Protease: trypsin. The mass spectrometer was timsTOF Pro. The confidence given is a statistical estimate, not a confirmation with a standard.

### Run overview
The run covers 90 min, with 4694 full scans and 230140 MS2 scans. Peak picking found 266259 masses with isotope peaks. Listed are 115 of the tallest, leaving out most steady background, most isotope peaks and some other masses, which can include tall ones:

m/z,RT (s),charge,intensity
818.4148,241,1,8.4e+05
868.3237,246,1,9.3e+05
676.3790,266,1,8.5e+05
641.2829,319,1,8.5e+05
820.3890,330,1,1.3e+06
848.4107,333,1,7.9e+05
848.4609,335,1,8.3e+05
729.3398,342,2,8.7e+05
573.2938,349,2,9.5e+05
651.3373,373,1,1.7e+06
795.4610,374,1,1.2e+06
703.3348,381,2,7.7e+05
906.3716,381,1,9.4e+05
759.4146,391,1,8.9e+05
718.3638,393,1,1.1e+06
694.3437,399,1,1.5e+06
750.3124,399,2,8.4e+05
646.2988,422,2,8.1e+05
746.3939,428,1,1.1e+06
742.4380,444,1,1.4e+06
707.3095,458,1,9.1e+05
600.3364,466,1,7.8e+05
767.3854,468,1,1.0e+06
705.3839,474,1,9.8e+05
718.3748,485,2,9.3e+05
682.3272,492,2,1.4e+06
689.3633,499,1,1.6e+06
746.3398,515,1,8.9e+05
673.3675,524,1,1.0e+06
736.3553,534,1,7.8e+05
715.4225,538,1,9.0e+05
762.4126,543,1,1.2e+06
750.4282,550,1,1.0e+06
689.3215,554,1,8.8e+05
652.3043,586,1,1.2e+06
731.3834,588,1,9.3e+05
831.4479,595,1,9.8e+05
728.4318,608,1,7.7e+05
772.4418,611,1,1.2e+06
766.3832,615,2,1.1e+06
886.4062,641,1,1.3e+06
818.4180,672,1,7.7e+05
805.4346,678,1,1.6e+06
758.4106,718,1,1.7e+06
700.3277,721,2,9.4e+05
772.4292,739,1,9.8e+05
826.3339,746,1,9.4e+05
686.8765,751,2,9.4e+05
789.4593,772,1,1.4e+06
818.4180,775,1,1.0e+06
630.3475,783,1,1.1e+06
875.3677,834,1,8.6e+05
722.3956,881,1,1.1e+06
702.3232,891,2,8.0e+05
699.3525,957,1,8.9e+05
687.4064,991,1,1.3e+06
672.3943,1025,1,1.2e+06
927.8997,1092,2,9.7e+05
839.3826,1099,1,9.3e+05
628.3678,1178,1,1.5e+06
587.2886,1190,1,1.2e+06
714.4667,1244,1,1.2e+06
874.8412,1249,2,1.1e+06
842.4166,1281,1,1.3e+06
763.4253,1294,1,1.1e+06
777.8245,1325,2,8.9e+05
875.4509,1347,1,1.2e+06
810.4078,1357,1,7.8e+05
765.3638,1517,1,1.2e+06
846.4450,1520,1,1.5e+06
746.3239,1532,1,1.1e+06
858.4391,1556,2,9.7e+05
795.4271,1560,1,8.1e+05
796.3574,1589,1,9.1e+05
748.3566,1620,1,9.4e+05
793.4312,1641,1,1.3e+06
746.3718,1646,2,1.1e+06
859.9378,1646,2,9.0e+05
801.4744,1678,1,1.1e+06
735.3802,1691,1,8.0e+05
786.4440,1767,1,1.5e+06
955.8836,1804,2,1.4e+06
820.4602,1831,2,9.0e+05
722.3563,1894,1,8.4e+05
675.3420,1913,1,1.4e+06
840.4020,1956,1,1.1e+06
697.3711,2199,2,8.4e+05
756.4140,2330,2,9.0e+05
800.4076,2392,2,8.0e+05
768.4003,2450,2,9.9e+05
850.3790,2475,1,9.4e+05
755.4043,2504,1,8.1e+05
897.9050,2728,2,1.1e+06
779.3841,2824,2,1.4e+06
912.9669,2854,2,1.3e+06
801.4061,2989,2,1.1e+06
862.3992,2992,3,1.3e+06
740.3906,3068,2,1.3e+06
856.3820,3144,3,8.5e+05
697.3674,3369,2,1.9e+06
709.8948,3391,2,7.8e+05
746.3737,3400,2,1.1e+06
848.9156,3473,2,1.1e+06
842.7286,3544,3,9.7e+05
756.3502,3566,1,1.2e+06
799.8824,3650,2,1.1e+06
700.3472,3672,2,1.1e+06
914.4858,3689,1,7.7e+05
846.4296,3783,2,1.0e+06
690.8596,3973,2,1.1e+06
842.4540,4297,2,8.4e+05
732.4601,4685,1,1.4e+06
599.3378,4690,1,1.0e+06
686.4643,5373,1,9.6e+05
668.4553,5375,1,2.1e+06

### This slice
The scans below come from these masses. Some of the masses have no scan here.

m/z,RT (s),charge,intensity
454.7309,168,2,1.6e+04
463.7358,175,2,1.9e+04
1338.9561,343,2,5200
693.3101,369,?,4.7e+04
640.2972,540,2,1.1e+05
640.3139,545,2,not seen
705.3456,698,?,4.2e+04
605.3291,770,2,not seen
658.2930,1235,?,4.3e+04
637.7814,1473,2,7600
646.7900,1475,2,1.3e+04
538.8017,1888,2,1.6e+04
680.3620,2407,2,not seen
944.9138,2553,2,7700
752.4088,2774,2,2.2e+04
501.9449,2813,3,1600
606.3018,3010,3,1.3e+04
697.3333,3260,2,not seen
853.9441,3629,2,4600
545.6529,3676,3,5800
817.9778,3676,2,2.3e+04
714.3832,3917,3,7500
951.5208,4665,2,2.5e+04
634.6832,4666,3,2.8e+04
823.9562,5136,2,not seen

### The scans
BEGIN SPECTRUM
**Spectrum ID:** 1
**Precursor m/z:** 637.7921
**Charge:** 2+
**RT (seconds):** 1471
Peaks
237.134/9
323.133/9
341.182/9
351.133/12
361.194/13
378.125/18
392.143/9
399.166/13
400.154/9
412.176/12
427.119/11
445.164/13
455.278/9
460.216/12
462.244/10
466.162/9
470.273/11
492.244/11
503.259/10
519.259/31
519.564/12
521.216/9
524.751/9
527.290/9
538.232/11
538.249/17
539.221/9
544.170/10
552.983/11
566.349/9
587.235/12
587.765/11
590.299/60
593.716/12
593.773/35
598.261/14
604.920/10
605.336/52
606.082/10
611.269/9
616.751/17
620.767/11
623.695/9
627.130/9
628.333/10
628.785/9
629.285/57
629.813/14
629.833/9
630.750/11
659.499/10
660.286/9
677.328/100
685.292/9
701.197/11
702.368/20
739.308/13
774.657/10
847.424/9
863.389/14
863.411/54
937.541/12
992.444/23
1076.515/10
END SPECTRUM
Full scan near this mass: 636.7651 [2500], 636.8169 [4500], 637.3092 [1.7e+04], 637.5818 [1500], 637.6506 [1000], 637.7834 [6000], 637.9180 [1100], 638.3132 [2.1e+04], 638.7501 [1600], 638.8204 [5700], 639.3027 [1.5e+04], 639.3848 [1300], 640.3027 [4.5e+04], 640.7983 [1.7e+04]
Ions assigned: 361.19 is y2, 399.17 is int T[Dehydrated]EW, 412.18 is b4, 462.24 is y3, 519.26 is y4, 538.25 is y9 2+, 590.30 is y5, 593.77 is y10-NH3 2+, 598.26 is b5, 628.79 is parent-H2O 2+, 629.29 is parent-NH3 2+, 677.33 is y6, 685.29 is b6, 739.31 is b7-NH3, 863.41 is y7, 992.44 is y8
Best hit: AQT[Dehydrated]EWSAGTWR
ID confidence: fairly high

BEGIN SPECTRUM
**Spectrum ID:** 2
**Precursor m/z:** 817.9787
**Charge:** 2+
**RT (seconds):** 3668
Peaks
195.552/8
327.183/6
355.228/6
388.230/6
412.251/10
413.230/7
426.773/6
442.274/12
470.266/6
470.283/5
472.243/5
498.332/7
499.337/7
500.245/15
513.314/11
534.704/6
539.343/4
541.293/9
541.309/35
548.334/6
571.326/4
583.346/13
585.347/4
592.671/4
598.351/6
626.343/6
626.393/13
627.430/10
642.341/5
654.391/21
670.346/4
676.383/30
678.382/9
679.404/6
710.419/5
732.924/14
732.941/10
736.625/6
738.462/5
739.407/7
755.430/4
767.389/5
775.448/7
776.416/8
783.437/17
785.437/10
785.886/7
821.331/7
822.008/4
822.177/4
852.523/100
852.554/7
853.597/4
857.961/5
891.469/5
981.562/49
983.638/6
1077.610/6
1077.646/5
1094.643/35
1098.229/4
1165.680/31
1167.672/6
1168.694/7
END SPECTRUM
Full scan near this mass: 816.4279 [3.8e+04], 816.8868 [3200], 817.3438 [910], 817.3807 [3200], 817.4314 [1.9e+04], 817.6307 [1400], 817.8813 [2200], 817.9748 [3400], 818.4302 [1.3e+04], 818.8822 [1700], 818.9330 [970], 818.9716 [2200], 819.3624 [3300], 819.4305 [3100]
Ions assigned: 442.27 is a4, 470.27 is b4, 498.33 is y4, 500.25 is int WALE, 513.31 is a5, 541.31 is b5, 583.35 is y10 2+, 626.39 is a6, 654.39 is b6, 676.38 is y11 2+, 732.92 is y12 2+, 783.44 is b7, 852.52 is y7, 981.56 is y8, 1077.61 is y9-NH3, 1094.64 is y9, 1165.68 is y10
Best hit: GLLWALEPEKPLLR
ID confidence: high

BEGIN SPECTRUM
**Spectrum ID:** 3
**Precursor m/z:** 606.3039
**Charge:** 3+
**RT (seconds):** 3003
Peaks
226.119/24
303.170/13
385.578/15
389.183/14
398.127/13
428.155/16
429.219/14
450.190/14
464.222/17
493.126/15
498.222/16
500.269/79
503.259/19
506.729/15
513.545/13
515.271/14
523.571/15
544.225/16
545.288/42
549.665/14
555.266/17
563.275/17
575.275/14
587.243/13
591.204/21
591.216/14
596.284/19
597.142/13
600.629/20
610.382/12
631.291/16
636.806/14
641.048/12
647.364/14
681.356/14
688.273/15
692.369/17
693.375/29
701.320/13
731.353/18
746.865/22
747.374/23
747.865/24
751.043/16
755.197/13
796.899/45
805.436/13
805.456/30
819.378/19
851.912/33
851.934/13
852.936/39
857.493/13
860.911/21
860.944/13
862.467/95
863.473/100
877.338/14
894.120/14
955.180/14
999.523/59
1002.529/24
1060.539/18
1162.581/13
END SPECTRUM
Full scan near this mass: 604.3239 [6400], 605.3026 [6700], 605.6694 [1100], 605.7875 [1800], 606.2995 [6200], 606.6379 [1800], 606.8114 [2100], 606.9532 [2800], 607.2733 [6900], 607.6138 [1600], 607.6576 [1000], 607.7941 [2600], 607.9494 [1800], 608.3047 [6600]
Ions assigned: 226.12 is b2, 303.17 is y3, 498.22 is b9-NH3 2+, 500.27 is y9 2+, 506.73 is b9 2+, 563.28 is b10 2+, 600.63 is parent-NH3 3+, 636.81 is b11 2+, 688.27 is b6-NH3, 692.37 is y6, 746.87 is y13 2+, 805.46 is y7, 851.91 is y15-NH3 2+, 862.47 is y8, 863.47 is y8 M+1, 999.52 is y9
Best hit: PQVGC[Carbamidomethyl]YIHGLFLEGAR
ID confidence: fairly high

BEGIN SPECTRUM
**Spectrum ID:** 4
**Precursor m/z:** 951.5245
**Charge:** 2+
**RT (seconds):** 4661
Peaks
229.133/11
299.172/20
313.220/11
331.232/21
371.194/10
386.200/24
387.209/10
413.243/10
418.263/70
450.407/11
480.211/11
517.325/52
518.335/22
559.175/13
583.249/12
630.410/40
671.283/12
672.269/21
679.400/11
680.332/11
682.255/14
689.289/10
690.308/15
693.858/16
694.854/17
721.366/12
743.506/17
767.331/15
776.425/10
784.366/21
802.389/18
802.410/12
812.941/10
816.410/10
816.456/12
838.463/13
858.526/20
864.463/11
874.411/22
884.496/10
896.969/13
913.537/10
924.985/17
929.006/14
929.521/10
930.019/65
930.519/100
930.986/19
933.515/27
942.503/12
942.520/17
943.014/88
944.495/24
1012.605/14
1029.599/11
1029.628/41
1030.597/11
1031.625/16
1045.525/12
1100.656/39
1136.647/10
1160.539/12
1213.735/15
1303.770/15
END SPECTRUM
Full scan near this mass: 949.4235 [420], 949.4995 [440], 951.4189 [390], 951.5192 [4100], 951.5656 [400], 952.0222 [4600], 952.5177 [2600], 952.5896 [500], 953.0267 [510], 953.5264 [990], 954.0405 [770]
Ions assigned: 299.17 is b3, 313.22 is y3-H2O, 331.23 is y3, 386.20 is b4, 418.26 is y4, 517.33 is y5, 630.41 is y6, 671.28 is b7-H2O, 672.27 is b7-NH3, 743.51 is y7, 784.37 is b8-H2O, 802.39 is b8, 812.94 is b16-H2O 2+, 858.53 is y8, 942.52 is parent-H2O 2+, 943.01 is parent-NH3 2+, 1012.61 is y9-NH3, 1029.63 is y9, 1100.66 is y10, 1213.74 is y11
Best hit: INASTDSLAK[Carbamyl]DLIVSALK
ID confidence: fairly high

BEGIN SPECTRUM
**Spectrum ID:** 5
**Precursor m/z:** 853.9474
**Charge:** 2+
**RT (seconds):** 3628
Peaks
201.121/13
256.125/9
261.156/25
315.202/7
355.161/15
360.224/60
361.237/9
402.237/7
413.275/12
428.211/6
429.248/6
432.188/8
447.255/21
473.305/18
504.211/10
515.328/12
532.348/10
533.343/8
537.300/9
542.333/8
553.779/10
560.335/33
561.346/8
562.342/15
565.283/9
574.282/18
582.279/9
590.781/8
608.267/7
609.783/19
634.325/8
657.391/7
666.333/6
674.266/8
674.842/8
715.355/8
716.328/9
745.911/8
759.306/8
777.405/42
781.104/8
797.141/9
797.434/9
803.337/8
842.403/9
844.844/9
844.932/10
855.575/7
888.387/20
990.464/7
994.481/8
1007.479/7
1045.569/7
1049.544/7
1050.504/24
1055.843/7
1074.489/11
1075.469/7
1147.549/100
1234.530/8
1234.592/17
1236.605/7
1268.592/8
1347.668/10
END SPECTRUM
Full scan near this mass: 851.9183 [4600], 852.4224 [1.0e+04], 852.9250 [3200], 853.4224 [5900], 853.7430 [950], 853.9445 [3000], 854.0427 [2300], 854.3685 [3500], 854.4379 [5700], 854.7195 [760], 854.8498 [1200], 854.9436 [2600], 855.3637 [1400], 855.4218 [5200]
Ions assigned: 201.12 is int LS, 256.13 is int PGT, 261.16 is b2, 360.22 is b3, 447.26 is int FVLS, 473.31 is b4, 542.33 is b5-H2O, 560.34 is b5, 565.28 is y11-H2O 2+, 574.28 is y11 2+, 657.39 is b6, 715.36 is y14-NH3 2+, 777.41 is y7, 797.43 is b8-H2O, 844.93 is parent-H2O 2+, 1050.50 is y10, 1147.55 is y11, 1234.59 is y12, 1347.67 is y13
Best hit: IFVLSPGTDPAADLYK
ID confidence: fairly high

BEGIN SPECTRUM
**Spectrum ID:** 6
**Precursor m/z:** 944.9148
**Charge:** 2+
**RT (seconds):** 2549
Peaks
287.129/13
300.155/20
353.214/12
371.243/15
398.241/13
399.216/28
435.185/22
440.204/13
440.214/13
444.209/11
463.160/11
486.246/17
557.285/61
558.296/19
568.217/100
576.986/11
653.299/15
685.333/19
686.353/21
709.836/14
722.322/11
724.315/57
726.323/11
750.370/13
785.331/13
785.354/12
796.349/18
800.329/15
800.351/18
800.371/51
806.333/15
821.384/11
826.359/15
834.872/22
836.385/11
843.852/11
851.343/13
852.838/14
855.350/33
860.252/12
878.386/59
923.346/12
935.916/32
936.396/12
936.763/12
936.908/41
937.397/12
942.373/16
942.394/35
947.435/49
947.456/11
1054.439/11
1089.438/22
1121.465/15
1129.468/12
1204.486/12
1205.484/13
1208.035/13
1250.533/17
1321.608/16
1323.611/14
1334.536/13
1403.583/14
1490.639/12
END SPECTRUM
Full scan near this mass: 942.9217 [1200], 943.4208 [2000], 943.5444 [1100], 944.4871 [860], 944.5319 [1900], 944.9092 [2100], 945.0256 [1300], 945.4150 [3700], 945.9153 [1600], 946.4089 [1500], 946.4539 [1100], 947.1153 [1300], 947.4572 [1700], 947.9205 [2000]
Ions assigned: 300.16 is b3, 399.22 is b4, 435.19 is int PSYS, 486.25 is b5, 557.29 is b6, 568.22 is y5, 685.33 is b7, 709.84 is b13 2+, 724.32 is y6, 800.37 is b8, 826.36 is b15-NH3 2+, 834.87 is b15 2+, 843.85 is y15-H2O 2+, 852.84 is y15 2+, 855.35 is y7, 878.39 is b16 2+, 935.92 is parent-H2O 2+, 936.40 is parent-NH3 2+, 942.39 is y8, 947.46 is b9, 1089.44 is y9, 1204.49 is y10, 1205.48 is y10 M+1, 1321.61 is b12, 1403.58 is y12, 1490.64 is y13
Best hit: LADVSAQDFSMRPSYSD
ID confidence: high

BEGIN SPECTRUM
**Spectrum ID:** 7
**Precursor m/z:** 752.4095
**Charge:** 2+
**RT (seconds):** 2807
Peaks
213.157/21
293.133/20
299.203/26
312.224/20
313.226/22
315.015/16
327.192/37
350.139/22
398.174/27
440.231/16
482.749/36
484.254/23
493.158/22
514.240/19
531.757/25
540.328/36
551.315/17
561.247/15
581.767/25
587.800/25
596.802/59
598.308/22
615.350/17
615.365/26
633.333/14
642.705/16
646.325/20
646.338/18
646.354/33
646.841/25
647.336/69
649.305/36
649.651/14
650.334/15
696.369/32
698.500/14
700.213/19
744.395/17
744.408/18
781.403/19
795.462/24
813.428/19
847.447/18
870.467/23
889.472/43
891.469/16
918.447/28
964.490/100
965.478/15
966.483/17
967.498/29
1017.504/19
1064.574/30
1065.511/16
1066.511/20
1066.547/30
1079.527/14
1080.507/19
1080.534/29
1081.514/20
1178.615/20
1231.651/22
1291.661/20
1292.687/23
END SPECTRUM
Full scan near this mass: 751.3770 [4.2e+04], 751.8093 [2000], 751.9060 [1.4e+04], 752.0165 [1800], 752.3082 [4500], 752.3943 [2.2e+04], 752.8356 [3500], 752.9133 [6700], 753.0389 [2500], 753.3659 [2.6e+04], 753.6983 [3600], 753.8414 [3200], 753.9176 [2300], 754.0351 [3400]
Ions assigned: 213.16 is b2, 312.22 is b3, 350.14 is int PDH, 482.75 is y8 2+, 531.76 is y9-NH3 2+, 540.33 is b5, 587.80 is y10-H2O 2+, 596.80 is y10 2+, 615.37 is y5, 646.34 is y11 2+, 646.84 is y11 2+ M+1, 889.47 is b8, 964.49 is y8, 1079.53 is y9, 1291.66 is y11
Best hit: LVVLDPDHPLMVR
ID confidence: fairly high

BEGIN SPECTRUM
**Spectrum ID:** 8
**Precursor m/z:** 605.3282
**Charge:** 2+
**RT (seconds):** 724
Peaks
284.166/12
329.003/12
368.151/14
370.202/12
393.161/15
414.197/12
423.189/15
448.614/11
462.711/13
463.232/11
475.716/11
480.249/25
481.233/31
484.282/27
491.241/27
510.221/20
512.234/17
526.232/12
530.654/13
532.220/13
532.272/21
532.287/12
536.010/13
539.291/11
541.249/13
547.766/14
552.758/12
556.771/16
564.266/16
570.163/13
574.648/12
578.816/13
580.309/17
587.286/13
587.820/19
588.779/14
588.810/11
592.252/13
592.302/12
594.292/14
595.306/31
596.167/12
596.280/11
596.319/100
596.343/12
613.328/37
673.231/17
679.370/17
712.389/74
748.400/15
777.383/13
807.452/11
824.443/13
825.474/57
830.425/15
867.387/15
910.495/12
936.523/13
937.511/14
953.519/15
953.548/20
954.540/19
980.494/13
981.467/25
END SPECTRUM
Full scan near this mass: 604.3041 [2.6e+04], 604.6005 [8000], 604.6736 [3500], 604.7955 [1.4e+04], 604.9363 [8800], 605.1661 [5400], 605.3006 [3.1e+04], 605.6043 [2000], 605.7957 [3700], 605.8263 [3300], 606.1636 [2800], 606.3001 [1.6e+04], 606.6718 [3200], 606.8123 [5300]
Ions assigned: 284.17 is y2, 368.15 is b3-NH3, 480.25 is b4-H2O, 481.23 is b4-NH3, 484.28 is y4, 532.29 is b9 2+, 580.31 is b5-NH3, 595.31 is y5-H2O, 596.32 is parent-H2O 2+, 613.33 is y5, 712.39 is y6, 807.45 is y7-H2O, 825.47 is y7, 936.52 is y8-NH3, 953.55 is y8
Best hit: QQQLVESLHK
ID confidence: high

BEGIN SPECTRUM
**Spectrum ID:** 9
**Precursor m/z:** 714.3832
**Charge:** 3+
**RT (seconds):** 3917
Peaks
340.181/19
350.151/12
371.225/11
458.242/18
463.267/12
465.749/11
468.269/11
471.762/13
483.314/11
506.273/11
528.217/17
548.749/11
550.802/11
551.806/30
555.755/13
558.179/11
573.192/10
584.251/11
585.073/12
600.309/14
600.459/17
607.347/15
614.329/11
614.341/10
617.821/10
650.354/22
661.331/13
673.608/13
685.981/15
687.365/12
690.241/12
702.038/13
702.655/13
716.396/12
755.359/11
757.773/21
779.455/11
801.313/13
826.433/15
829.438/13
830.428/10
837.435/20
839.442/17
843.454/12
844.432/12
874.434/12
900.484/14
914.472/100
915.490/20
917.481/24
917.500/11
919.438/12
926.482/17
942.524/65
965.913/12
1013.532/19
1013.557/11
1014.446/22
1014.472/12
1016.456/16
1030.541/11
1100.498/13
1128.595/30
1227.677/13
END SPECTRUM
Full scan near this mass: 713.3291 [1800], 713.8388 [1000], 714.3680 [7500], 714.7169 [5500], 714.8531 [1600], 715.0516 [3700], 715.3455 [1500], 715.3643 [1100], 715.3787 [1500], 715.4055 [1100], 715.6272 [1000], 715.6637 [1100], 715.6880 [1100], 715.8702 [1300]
Ions assigned: 340.18 is int PLE, 371.23 is y3-H2O, 471.76 is b8 2+, 600.31 is y10 2+, 614.33 is b5-NH3, 614.34 is b10 2+, 826.43 is y7-NH3, 829.44 is b7, 843.45 is y7, 914.47 is y8, 942.52 is b8, 1013.56 is y9, 1128.60 is b9, 1227.68 is b10
Best hit: YKPLEPTLWVAEPIDELK
ID confidence: fairly high

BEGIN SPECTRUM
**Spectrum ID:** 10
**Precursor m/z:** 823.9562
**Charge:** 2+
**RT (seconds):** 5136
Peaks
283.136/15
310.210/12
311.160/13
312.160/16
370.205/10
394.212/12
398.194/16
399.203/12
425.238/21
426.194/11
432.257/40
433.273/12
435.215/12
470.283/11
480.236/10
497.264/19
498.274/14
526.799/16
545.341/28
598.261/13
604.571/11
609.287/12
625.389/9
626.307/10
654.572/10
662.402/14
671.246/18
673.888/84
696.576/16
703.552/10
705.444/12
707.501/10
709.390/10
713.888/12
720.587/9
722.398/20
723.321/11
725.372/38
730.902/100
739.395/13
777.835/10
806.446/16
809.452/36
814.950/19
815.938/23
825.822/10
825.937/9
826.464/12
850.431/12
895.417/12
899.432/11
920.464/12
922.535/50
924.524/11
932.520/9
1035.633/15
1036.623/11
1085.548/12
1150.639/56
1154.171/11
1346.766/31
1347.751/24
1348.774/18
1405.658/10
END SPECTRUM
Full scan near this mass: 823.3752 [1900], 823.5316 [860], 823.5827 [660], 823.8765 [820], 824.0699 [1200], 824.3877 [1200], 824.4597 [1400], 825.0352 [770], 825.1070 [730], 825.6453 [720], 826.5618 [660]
Ions assigned: 283.14 is b3-H2O, 370.21 is a4, 398.19 is b4, 425.24 is int PVDI, 426.19 is int NPVD, 432.26 is y3, 480.24 is b5-NH3, 497.26 is b5, 545.34 is y4, 673.89 is y11 2+, 722.40 is y12-NH3 2+, 725.37 is b7, 730.90 is y12 2+, 809.45 is y6, 814.95 is parent-H2O 2+, 922.54 is y7, 1035.63 is y8, 1085.55 is b10-NH3, 1150.64 is y9, 1346.77 is y11
Best hit: VSNPVDILTYIVWK
ID confidence: high

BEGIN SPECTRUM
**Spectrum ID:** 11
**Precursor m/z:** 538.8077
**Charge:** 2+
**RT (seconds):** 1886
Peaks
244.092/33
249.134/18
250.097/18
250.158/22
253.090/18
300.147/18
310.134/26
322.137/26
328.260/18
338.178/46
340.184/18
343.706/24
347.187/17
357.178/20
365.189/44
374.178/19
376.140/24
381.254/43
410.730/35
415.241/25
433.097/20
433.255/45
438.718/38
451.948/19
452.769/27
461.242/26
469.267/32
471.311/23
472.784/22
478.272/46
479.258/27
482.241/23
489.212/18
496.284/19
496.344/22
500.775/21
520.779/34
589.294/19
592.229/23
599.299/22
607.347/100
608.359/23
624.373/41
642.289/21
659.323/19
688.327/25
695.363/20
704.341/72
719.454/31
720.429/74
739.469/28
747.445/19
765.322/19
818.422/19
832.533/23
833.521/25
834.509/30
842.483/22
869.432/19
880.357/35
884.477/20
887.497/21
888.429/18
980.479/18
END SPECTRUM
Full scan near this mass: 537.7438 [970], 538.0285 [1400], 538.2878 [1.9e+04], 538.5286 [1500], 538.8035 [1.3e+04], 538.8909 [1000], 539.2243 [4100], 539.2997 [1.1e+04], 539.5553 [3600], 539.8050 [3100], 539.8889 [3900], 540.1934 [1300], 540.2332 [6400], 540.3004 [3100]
Ions assigned: -
Best hit: no reliable match

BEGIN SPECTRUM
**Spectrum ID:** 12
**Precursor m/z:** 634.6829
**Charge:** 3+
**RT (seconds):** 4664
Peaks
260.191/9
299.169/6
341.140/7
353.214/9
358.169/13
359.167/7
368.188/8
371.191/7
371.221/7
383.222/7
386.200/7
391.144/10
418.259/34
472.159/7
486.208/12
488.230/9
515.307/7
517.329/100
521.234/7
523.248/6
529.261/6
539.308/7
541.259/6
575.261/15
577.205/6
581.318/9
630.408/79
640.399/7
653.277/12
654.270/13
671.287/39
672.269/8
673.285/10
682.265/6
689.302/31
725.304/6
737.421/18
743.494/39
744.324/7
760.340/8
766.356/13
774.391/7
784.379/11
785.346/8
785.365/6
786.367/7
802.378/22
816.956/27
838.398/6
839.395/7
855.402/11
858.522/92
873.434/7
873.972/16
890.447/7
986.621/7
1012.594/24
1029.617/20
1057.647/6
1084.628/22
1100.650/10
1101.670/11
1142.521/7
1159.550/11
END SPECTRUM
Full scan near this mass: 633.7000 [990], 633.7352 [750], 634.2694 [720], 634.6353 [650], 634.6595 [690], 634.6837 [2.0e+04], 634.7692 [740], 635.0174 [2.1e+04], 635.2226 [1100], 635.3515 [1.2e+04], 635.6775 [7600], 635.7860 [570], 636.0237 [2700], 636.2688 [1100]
Same neutral mass as scan 4, in a different charge state and at about the same time. The peaks in common include scan 4's b8, y4, y5, y6, y7, y8, y9 and y10.
Ions assigned: 260.19 is y2, 299.17 is b3, 358.17 is int AK[Carbamyl]D, 368.19 is b4-H2O, 386.20 is b4, 391.14 is int STDS, 418.26 is y4, 515.31 is y9 2+, 517.33 is y5, 630.41 is y6, 671.29 is b7-H2O, 672.27 is b7-NH3, 689.30 is b7, 743.49 is y7, 774.39 is a8, 784.38 is b8-H2O, 785.37 is b8-NH3, 802.38 is b8, 855.40 is b9-H2O, 858.52 is y8, 873.43 is b9, 1012.59 is y9-NH3, 1029.62 is y9, 1100.65 is y10, 1142.52 is b11-NH3, 1159.55 is b11
Best hit: INASTDSLAK[Carbamyl]DLIVSALK
ID confidence: fairly high

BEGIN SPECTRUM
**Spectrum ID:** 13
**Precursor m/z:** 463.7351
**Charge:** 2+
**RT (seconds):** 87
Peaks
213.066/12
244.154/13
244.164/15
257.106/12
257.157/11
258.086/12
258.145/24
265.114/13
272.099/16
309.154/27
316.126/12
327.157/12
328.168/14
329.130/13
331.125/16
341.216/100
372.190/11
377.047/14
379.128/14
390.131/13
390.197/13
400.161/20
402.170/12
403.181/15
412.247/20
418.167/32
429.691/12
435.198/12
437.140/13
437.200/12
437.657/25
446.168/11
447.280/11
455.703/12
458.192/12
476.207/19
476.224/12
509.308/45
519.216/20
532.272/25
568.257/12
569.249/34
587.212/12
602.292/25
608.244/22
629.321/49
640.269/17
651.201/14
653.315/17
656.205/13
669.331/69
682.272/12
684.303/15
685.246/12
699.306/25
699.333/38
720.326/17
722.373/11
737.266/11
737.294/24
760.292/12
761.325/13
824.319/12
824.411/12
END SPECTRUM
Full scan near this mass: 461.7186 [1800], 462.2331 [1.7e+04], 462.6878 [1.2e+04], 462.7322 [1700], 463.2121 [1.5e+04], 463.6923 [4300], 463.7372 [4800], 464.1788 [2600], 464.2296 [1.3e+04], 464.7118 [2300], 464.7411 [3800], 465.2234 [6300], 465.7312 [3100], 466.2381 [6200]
Ions assigned: 244.16 is y2, 258.15 is b2, 341.22 is y3, 400.16 is b3-H2O, 412.25 is y4, 418.17 is b3, 509.31 is y5, 568.26 is b5-H2O, 569.25 is b5-NH3, 669.33 is y6
Best hit: EKC[Carbamidomethyl]PAPPK
ID confidence: high

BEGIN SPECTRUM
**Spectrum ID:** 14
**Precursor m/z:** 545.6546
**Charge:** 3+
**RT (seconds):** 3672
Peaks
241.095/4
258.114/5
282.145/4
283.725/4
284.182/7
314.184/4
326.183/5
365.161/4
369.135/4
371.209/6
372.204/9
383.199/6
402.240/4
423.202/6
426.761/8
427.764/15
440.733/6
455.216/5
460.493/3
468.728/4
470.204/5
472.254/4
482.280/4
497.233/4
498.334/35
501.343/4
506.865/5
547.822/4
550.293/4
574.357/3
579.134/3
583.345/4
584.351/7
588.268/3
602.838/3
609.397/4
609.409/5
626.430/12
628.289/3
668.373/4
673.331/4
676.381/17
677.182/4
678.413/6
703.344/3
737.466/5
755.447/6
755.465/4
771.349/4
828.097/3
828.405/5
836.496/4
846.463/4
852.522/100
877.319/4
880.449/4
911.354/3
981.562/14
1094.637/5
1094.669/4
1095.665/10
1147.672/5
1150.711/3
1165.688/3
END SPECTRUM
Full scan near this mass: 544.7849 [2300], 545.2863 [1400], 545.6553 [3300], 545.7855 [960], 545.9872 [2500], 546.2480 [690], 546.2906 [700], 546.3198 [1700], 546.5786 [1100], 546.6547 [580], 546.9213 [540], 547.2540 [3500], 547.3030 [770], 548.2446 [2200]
The same neutral mass as scan 2, in a different charge state and at about the same time. Shared peaks include that scan's y4, y7, y8, y9, y10, y10 2+ and y11 2+.
Ions assigned: 426.76 is y7 2+, 482.28 is y8-H2O 2+, 498.33 is y4, 547.82 is y9 2+, 583.35 is y10 2+, 609.41 is y5-NH3, 626.43 is y5, 676.38 is y11 2+, 678.41 is int PEKPLL, 737.47 is y6-H2O, 755.47 is y6, 852.52 is y7, 981.56 is y8, 1094.64 is y9, 1147.67 is y10-H2O, 1165.69 is y10
Best hit: GLLWALEPEKPLLR
ID confidence: high

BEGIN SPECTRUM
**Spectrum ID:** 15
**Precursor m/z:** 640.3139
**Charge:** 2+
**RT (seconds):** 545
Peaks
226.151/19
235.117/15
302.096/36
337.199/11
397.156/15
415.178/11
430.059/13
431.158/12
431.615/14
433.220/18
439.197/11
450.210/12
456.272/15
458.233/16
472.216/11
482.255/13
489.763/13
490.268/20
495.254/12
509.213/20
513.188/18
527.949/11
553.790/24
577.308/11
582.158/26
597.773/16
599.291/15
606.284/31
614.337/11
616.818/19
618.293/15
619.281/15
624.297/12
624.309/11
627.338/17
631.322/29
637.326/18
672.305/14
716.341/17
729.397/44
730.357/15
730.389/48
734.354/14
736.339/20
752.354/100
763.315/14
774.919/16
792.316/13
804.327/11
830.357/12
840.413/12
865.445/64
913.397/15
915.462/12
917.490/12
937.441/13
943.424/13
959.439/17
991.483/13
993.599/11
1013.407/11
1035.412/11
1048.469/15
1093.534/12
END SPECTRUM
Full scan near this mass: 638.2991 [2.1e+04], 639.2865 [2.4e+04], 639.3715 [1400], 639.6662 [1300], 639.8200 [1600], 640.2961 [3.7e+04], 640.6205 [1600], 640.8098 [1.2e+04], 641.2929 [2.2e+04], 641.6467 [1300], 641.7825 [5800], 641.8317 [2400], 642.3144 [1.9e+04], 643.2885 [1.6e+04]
Ions assigned: 302.10 is b3, 415.18 is b4, 433.22 is y7 2+, 489.76 is y8 2+, 495.25 is y4, 606.28 is y5-H2O, 624.31 is y5, 631.32 is parent-H2O 2+, 734.35 is y6-H2O, 752.35 is y6, 865.45 is y7, 1093.53 is y9
Best hit: GEDLLQENPHK
ID confidence: fairly high

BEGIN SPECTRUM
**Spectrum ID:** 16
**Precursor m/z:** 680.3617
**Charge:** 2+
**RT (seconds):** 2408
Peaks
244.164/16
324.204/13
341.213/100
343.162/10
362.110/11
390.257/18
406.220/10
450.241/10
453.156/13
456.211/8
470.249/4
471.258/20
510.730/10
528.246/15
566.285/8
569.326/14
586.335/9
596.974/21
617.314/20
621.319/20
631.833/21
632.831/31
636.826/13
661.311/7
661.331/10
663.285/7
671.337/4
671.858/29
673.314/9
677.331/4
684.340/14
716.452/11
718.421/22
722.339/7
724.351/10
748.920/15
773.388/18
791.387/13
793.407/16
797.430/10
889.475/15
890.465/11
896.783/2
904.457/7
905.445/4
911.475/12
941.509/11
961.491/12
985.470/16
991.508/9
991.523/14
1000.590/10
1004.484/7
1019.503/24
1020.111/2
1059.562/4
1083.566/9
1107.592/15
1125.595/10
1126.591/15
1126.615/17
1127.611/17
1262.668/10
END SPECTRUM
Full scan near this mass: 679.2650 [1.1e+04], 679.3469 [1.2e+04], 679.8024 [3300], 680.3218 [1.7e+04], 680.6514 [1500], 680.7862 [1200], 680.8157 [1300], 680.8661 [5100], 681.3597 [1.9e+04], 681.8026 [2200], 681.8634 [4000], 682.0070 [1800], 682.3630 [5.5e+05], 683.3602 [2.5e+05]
Ions assigned: 244.16 is y2, 341.21 is y3, 470.25 is y4, 569.33 is y5, 631.83 is y11 2+, 671.86 is parent-NH3 2+, 773.39 is b7-H2O, 791.39 is b7, 797.43 is y7, 890.47 is b8, 911.48 is y8, 991.51 is a9, 1019.50 is b9, 1107.59 is y10-H2O, 1125.60 is y10, 1262.67 is y11
Best hit: PHTINDLVEPPK
ID confidence: high

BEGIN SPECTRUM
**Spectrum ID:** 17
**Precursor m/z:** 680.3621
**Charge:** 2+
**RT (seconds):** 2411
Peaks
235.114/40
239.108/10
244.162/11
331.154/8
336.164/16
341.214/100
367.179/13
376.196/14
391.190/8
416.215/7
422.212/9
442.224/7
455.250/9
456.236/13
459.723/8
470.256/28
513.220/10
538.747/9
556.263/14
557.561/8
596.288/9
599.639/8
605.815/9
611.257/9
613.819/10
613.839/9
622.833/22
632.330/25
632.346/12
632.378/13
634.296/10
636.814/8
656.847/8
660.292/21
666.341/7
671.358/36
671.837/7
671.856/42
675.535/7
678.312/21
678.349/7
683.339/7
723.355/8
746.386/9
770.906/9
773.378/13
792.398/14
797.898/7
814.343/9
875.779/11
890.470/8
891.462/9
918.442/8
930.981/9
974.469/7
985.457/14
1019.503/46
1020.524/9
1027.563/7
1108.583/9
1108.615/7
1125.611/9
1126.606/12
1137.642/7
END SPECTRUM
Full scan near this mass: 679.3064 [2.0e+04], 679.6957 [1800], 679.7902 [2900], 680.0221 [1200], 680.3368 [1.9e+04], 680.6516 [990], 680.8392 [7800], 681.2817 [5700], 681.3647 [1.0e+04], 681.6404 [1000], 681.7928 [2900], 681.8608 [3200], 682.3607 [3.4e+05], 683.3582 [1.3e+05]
Same precursor as scan 16 and at about the same time. Recurring here: that scan's b8, b9, y2, y3, y4 and y10.
Ions assigned: 235.11 is b2, 244.16 is y2, 336.16 is b3, 341.21 is y3, 442.22 is int NDLV, 456.24 is y8 2+, 470.26 is y4, 622.83 is y11-H2O 2+, 660.29 is b6-H2O, 671.36 is parent-H2O 2+, 671.86 is parent-NH3 2+, 678.31 is b6, 773.38 is b7-H2O, 890.47 is b8, 1019.50 is b9, 1108.58 is y10-NH3, 1125.61 is y10
Best hit: PHTINDLVEPPK
ID confidence: high

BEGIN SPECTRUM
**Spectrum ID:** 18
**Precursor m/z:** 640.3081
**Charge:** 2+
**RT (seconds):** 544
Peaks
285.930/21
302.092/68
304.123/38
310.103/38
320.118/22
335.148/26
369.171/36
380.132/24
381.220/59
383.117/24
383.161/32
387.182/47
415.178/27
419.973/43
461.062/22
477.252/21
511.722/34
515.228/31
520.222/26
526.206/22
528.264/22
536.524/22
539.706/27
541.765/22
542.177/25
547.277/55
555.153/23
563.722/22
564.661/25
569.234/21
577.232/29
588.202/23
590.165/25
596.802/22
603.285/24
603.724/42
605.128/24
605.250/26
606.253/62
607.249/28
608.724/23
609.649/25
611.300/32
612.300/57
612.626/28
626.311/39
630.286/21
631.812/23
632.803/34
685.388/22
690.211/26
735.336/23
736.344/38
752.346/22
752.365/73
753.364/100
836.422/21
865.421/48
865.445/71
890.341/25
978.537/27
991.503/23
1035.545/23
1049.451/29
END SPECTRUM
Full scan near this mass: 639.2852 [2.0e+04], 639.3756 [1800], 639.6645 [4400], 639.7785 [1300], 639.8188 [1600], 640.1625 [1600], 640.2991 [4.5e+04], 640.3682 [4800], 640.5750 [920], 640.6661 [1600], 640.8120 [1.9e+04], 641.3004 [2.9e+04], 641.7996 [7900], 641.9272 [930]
The same precursor as scan 15 and at about the same time. Shared peaks include that scan's b3, b4, y6 and y7.
Ions assigned: 302.09 is b3, 381.22 is y3, 387.18 is a4, 415.18 is b4, 477.25 is y4-H2O, 528.26 is b5, 547.28 is y9 2+, 603.29 is y10-NH3 2+, 631.81 is parent-NH3 2+, 735.34 is y6-NH3, 752.37 is y6, 865.45 is y7, 978.54 is y8
Best hit: GEDLLQENPHK
ID confidence: high

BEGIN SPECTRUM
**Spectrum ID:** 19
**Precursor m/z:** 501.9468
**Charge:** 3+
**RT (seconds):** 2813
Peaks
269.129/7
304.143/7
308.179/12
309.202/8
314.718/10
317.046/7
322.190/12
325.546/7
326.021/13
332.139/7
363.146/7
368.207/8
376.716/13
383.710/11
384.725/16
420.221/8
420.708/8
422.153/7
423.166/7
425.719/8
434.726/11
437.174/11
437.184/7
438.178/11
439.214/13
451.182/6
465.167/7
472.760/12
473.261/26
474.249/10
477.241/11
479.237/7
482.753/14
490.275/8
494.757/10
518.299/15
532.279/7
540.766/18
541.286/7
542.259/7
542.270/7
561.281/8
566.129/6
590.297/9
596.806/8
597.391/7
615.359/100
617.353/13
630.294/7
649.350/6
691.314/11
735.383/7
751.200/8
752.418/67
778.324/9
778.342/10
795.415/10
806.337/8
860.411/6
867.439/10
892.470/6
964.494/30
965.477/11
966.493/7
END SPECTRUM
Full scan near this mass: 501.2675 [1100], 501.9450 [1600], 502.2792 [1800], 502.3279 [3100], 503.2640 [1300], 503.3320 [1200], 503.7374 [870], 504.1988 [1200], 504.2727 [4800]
The same neutral mass as scan 7, at another charge and at about the same time. Shared peaks include scan 7's y5, y8, y8 2+ and y10 2+.
Ions assigned: 308.18 is y5 2+, 376.72 is y6 2+, 465.17 is int DPDH, 479.24 is int HPLM, 482.75 is y8 2+, 596.81 is y10 2+, 615.36 is y5, 691.31 is int PDHPLM, 735.38 is y6-NH3, 752.42 is b7, 867.44 is y7, 964.49 is y8
Best hit: LVVLDPDHPLMVR
ID confidence: fairly high

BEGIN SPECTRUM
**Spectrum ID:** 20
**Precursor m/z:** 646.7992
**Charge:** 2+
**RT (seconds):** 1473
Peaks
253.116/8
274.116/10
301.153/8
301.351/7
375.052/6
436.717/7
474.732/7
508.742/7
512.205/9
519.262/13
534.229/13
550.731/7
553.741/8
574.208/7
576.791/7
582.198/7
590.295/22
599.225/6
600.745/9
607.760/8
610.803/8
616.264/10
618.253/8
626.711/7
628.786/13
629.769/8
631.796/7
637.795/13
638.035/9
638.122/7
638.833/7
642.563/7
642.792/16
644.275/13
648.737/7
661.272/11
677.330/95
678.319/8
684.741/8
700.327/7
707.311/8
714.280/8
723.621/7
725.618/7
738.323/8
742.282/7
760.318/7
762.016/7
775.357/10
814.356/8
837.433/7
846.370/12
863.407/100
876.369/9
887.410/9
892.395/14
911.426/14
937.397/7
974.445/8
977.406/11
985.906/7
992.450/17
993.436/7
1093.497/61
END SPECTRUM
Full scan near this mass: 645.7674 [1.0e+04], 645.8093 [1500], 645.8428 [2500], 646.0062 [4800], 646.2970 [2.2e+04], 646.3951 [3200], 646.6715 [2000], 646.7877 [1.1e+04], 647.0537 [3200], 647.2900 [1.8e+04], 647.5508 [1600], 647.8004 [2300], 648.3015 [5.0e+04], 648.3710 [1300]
Compared with scan 1, the neutral mass is about 18.01 Da heavier. Recurring here: scan 1's y4, y5, y6, y7 and y8. Shifted by that mass: that scan's b5 to 616.26.
Ions assigned: 274.12 is int WS, 519.26 is y4, 590.30 is y5, 616.26 is b5, 637.80 is parent-H2O 2+, 677.33 is y6, 863.41 is y7, 974.45 is y8-H2O, 992.45 is y8, 1093.50 is y9
Best hit: AQTEWSAGTWR
ID confidence: high

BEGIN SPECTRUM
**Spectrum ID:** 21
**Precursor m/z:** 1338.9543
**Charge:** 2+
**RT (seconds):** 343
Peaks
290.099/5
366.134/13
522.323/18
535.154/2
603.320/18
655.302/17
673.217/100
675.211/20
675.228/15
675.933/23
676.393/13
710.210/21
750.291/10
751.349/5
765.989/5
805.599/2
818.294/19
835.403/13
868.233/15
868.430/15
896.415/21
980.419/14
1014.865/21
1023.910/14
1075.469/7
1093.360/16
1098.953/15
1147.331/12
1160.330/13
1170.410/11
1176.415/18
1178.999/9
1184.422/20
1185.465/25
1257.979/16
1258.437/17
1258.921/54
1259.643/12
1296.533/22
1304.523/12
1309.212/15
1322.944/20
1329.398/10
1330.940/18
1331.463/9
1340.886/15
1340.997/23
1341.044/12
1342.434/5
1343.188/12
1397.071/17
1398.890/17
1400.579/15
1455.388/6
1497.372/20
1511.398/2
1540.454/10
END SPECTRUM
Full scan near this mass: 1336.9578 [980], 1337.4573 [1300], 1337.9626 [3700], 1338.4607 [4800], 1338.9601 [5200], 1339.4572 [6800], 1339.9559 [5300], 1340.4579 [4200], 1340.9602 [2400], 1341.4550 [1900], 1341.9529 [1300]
Ions assigned: -
Best hit: no confident match

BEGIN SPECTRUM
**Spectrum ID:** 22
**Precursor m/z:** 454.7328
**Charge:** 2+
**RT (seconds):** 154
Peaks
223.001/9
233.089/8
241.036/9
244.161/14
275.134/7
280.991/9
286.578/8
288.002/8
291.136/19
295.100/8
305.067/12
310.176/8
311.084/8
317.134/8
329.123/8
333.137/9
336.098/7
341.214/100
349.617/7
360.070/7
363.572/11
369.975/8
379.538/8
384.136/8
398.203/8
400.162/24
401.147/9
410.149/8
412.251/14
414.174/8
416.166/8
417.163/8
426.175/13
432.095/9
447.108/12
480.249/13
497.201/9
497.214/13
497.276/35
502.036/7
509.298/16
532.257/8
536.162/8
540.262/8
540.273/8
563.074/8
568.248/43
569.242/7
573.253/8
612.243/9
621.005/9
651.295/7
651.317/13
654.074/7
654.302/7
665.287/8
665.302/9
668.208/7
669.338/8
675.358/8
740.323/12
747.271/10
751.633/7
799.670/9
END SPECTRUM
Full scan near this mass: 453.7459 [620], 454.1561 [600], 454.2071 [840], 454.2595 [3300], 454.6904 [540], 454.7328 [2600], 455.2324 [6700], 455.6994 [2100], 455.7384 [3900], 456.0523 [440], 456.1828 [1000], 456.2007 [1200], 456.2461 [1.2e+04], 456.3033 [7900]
Against scan 13, this peptide measures about 18.00 Da lighter. The peaks in common include scan 13's y2, y3, y4, y5 and y6. Moved by the same mass: scan 13's b3 to 400.16.
Ions assigned: 244.16 is y2, 329.12 is int C[Carbamidomethyl]PA, 341.21 is y3, 400.16 is b3, 412.25 is y4, 426.18 is int C[Carbamidomethyl]PAP, 497.21 is b4, 509.30 is y5, 568.25 is b5, 665.30 is b6, 669.34 is y6
Best hit: [Glu->pyro-Glu]-EKC[Carbamidomethyl]PAPPK
ID confidence: low

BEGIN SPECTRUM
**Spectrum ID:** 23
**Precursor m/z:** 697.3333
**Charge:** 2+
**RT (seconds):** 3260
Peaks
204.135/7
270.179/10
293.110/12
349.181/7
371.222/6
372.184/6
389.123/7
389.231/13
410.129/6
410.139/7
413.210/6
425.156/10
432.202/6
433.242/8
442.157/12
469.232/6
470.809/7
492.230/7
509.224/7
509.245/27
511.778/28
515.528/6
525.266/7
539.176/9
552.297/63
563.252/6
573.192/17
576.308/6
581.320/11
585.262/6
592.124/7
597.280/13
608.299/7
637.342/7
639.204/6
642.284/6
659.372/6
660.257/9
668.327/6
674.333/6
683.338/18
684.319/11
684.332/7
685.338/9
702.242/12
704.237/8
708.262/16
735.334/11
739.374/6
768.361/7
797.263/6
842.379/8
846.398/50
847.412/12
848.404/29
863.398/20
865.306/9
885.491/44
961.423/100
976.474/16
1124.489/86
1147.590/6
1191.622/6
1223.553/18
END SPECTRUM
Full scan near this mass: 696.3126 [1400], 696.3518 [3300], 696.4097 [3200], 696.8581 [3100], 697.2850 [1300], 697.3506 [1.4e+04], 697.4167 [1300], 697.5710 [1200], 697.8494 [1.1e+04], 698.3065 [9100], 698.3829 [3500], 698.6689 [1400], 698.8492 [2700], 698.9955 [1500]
Ions assigned: 270.18 is b3, 371.22 is y3-H2O, 389.23 is y3, 433.24 is b4, 442.16 is int YDY, 552.30 is y4, 683.34 is y5, 842.38 is b7, 846.40 is y6, 961.42 is y7, 1124.49 is y8, 1223.55 is y9
Best hit: GLVYDYMYELK
ID confidence: high

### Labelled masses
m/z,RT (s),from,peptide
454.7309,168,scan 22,[Glu->pyro-Glu]-EKC[Carbamidomethyl]PAPPK (uncertain)
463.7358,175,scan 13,EKC[Carbamidomethyl]PAPPK
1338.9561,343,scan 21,no label
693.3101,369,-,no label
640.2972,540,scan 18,GEDLLQENPHK
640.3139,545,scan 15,GEDLLQENPHK
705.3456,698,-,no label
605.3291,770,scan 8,QQQLVESLHK
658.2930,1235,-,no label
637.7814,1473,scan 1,AQT[Dehydrated]EWSAGTWR
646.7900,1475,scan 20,AQTEWSAGTWR
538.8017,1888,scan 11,no label
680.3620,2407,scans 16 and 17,PHTINDLVEPPK
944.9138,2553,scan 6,LADVSAQDFSMRPSYSD
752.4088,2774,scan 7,LVVLDPDHPLMVR
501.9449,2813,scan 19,LVVLDPDHPLMVR
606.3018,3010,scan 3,PQVGC[Carbamidomethyl]YIHGLFLEGAR
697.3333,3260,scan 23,GLVYDYMYELK
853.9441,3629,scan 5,IFVLSPGTDPAADLYK
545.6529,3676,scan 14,GLLWALEPEKPLLR
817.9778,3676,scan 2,GLLWALEPEKPLLR
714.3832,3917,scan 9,YKPLEPTLWVAEPIDELK
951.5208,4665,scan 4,INASTDSLAK[Carbamyl]DLIVSALK
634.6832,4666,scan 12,INASTDSLAK[Carbamyl]DLIVSALK
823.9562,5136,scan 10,VSNPVDILTYIVWK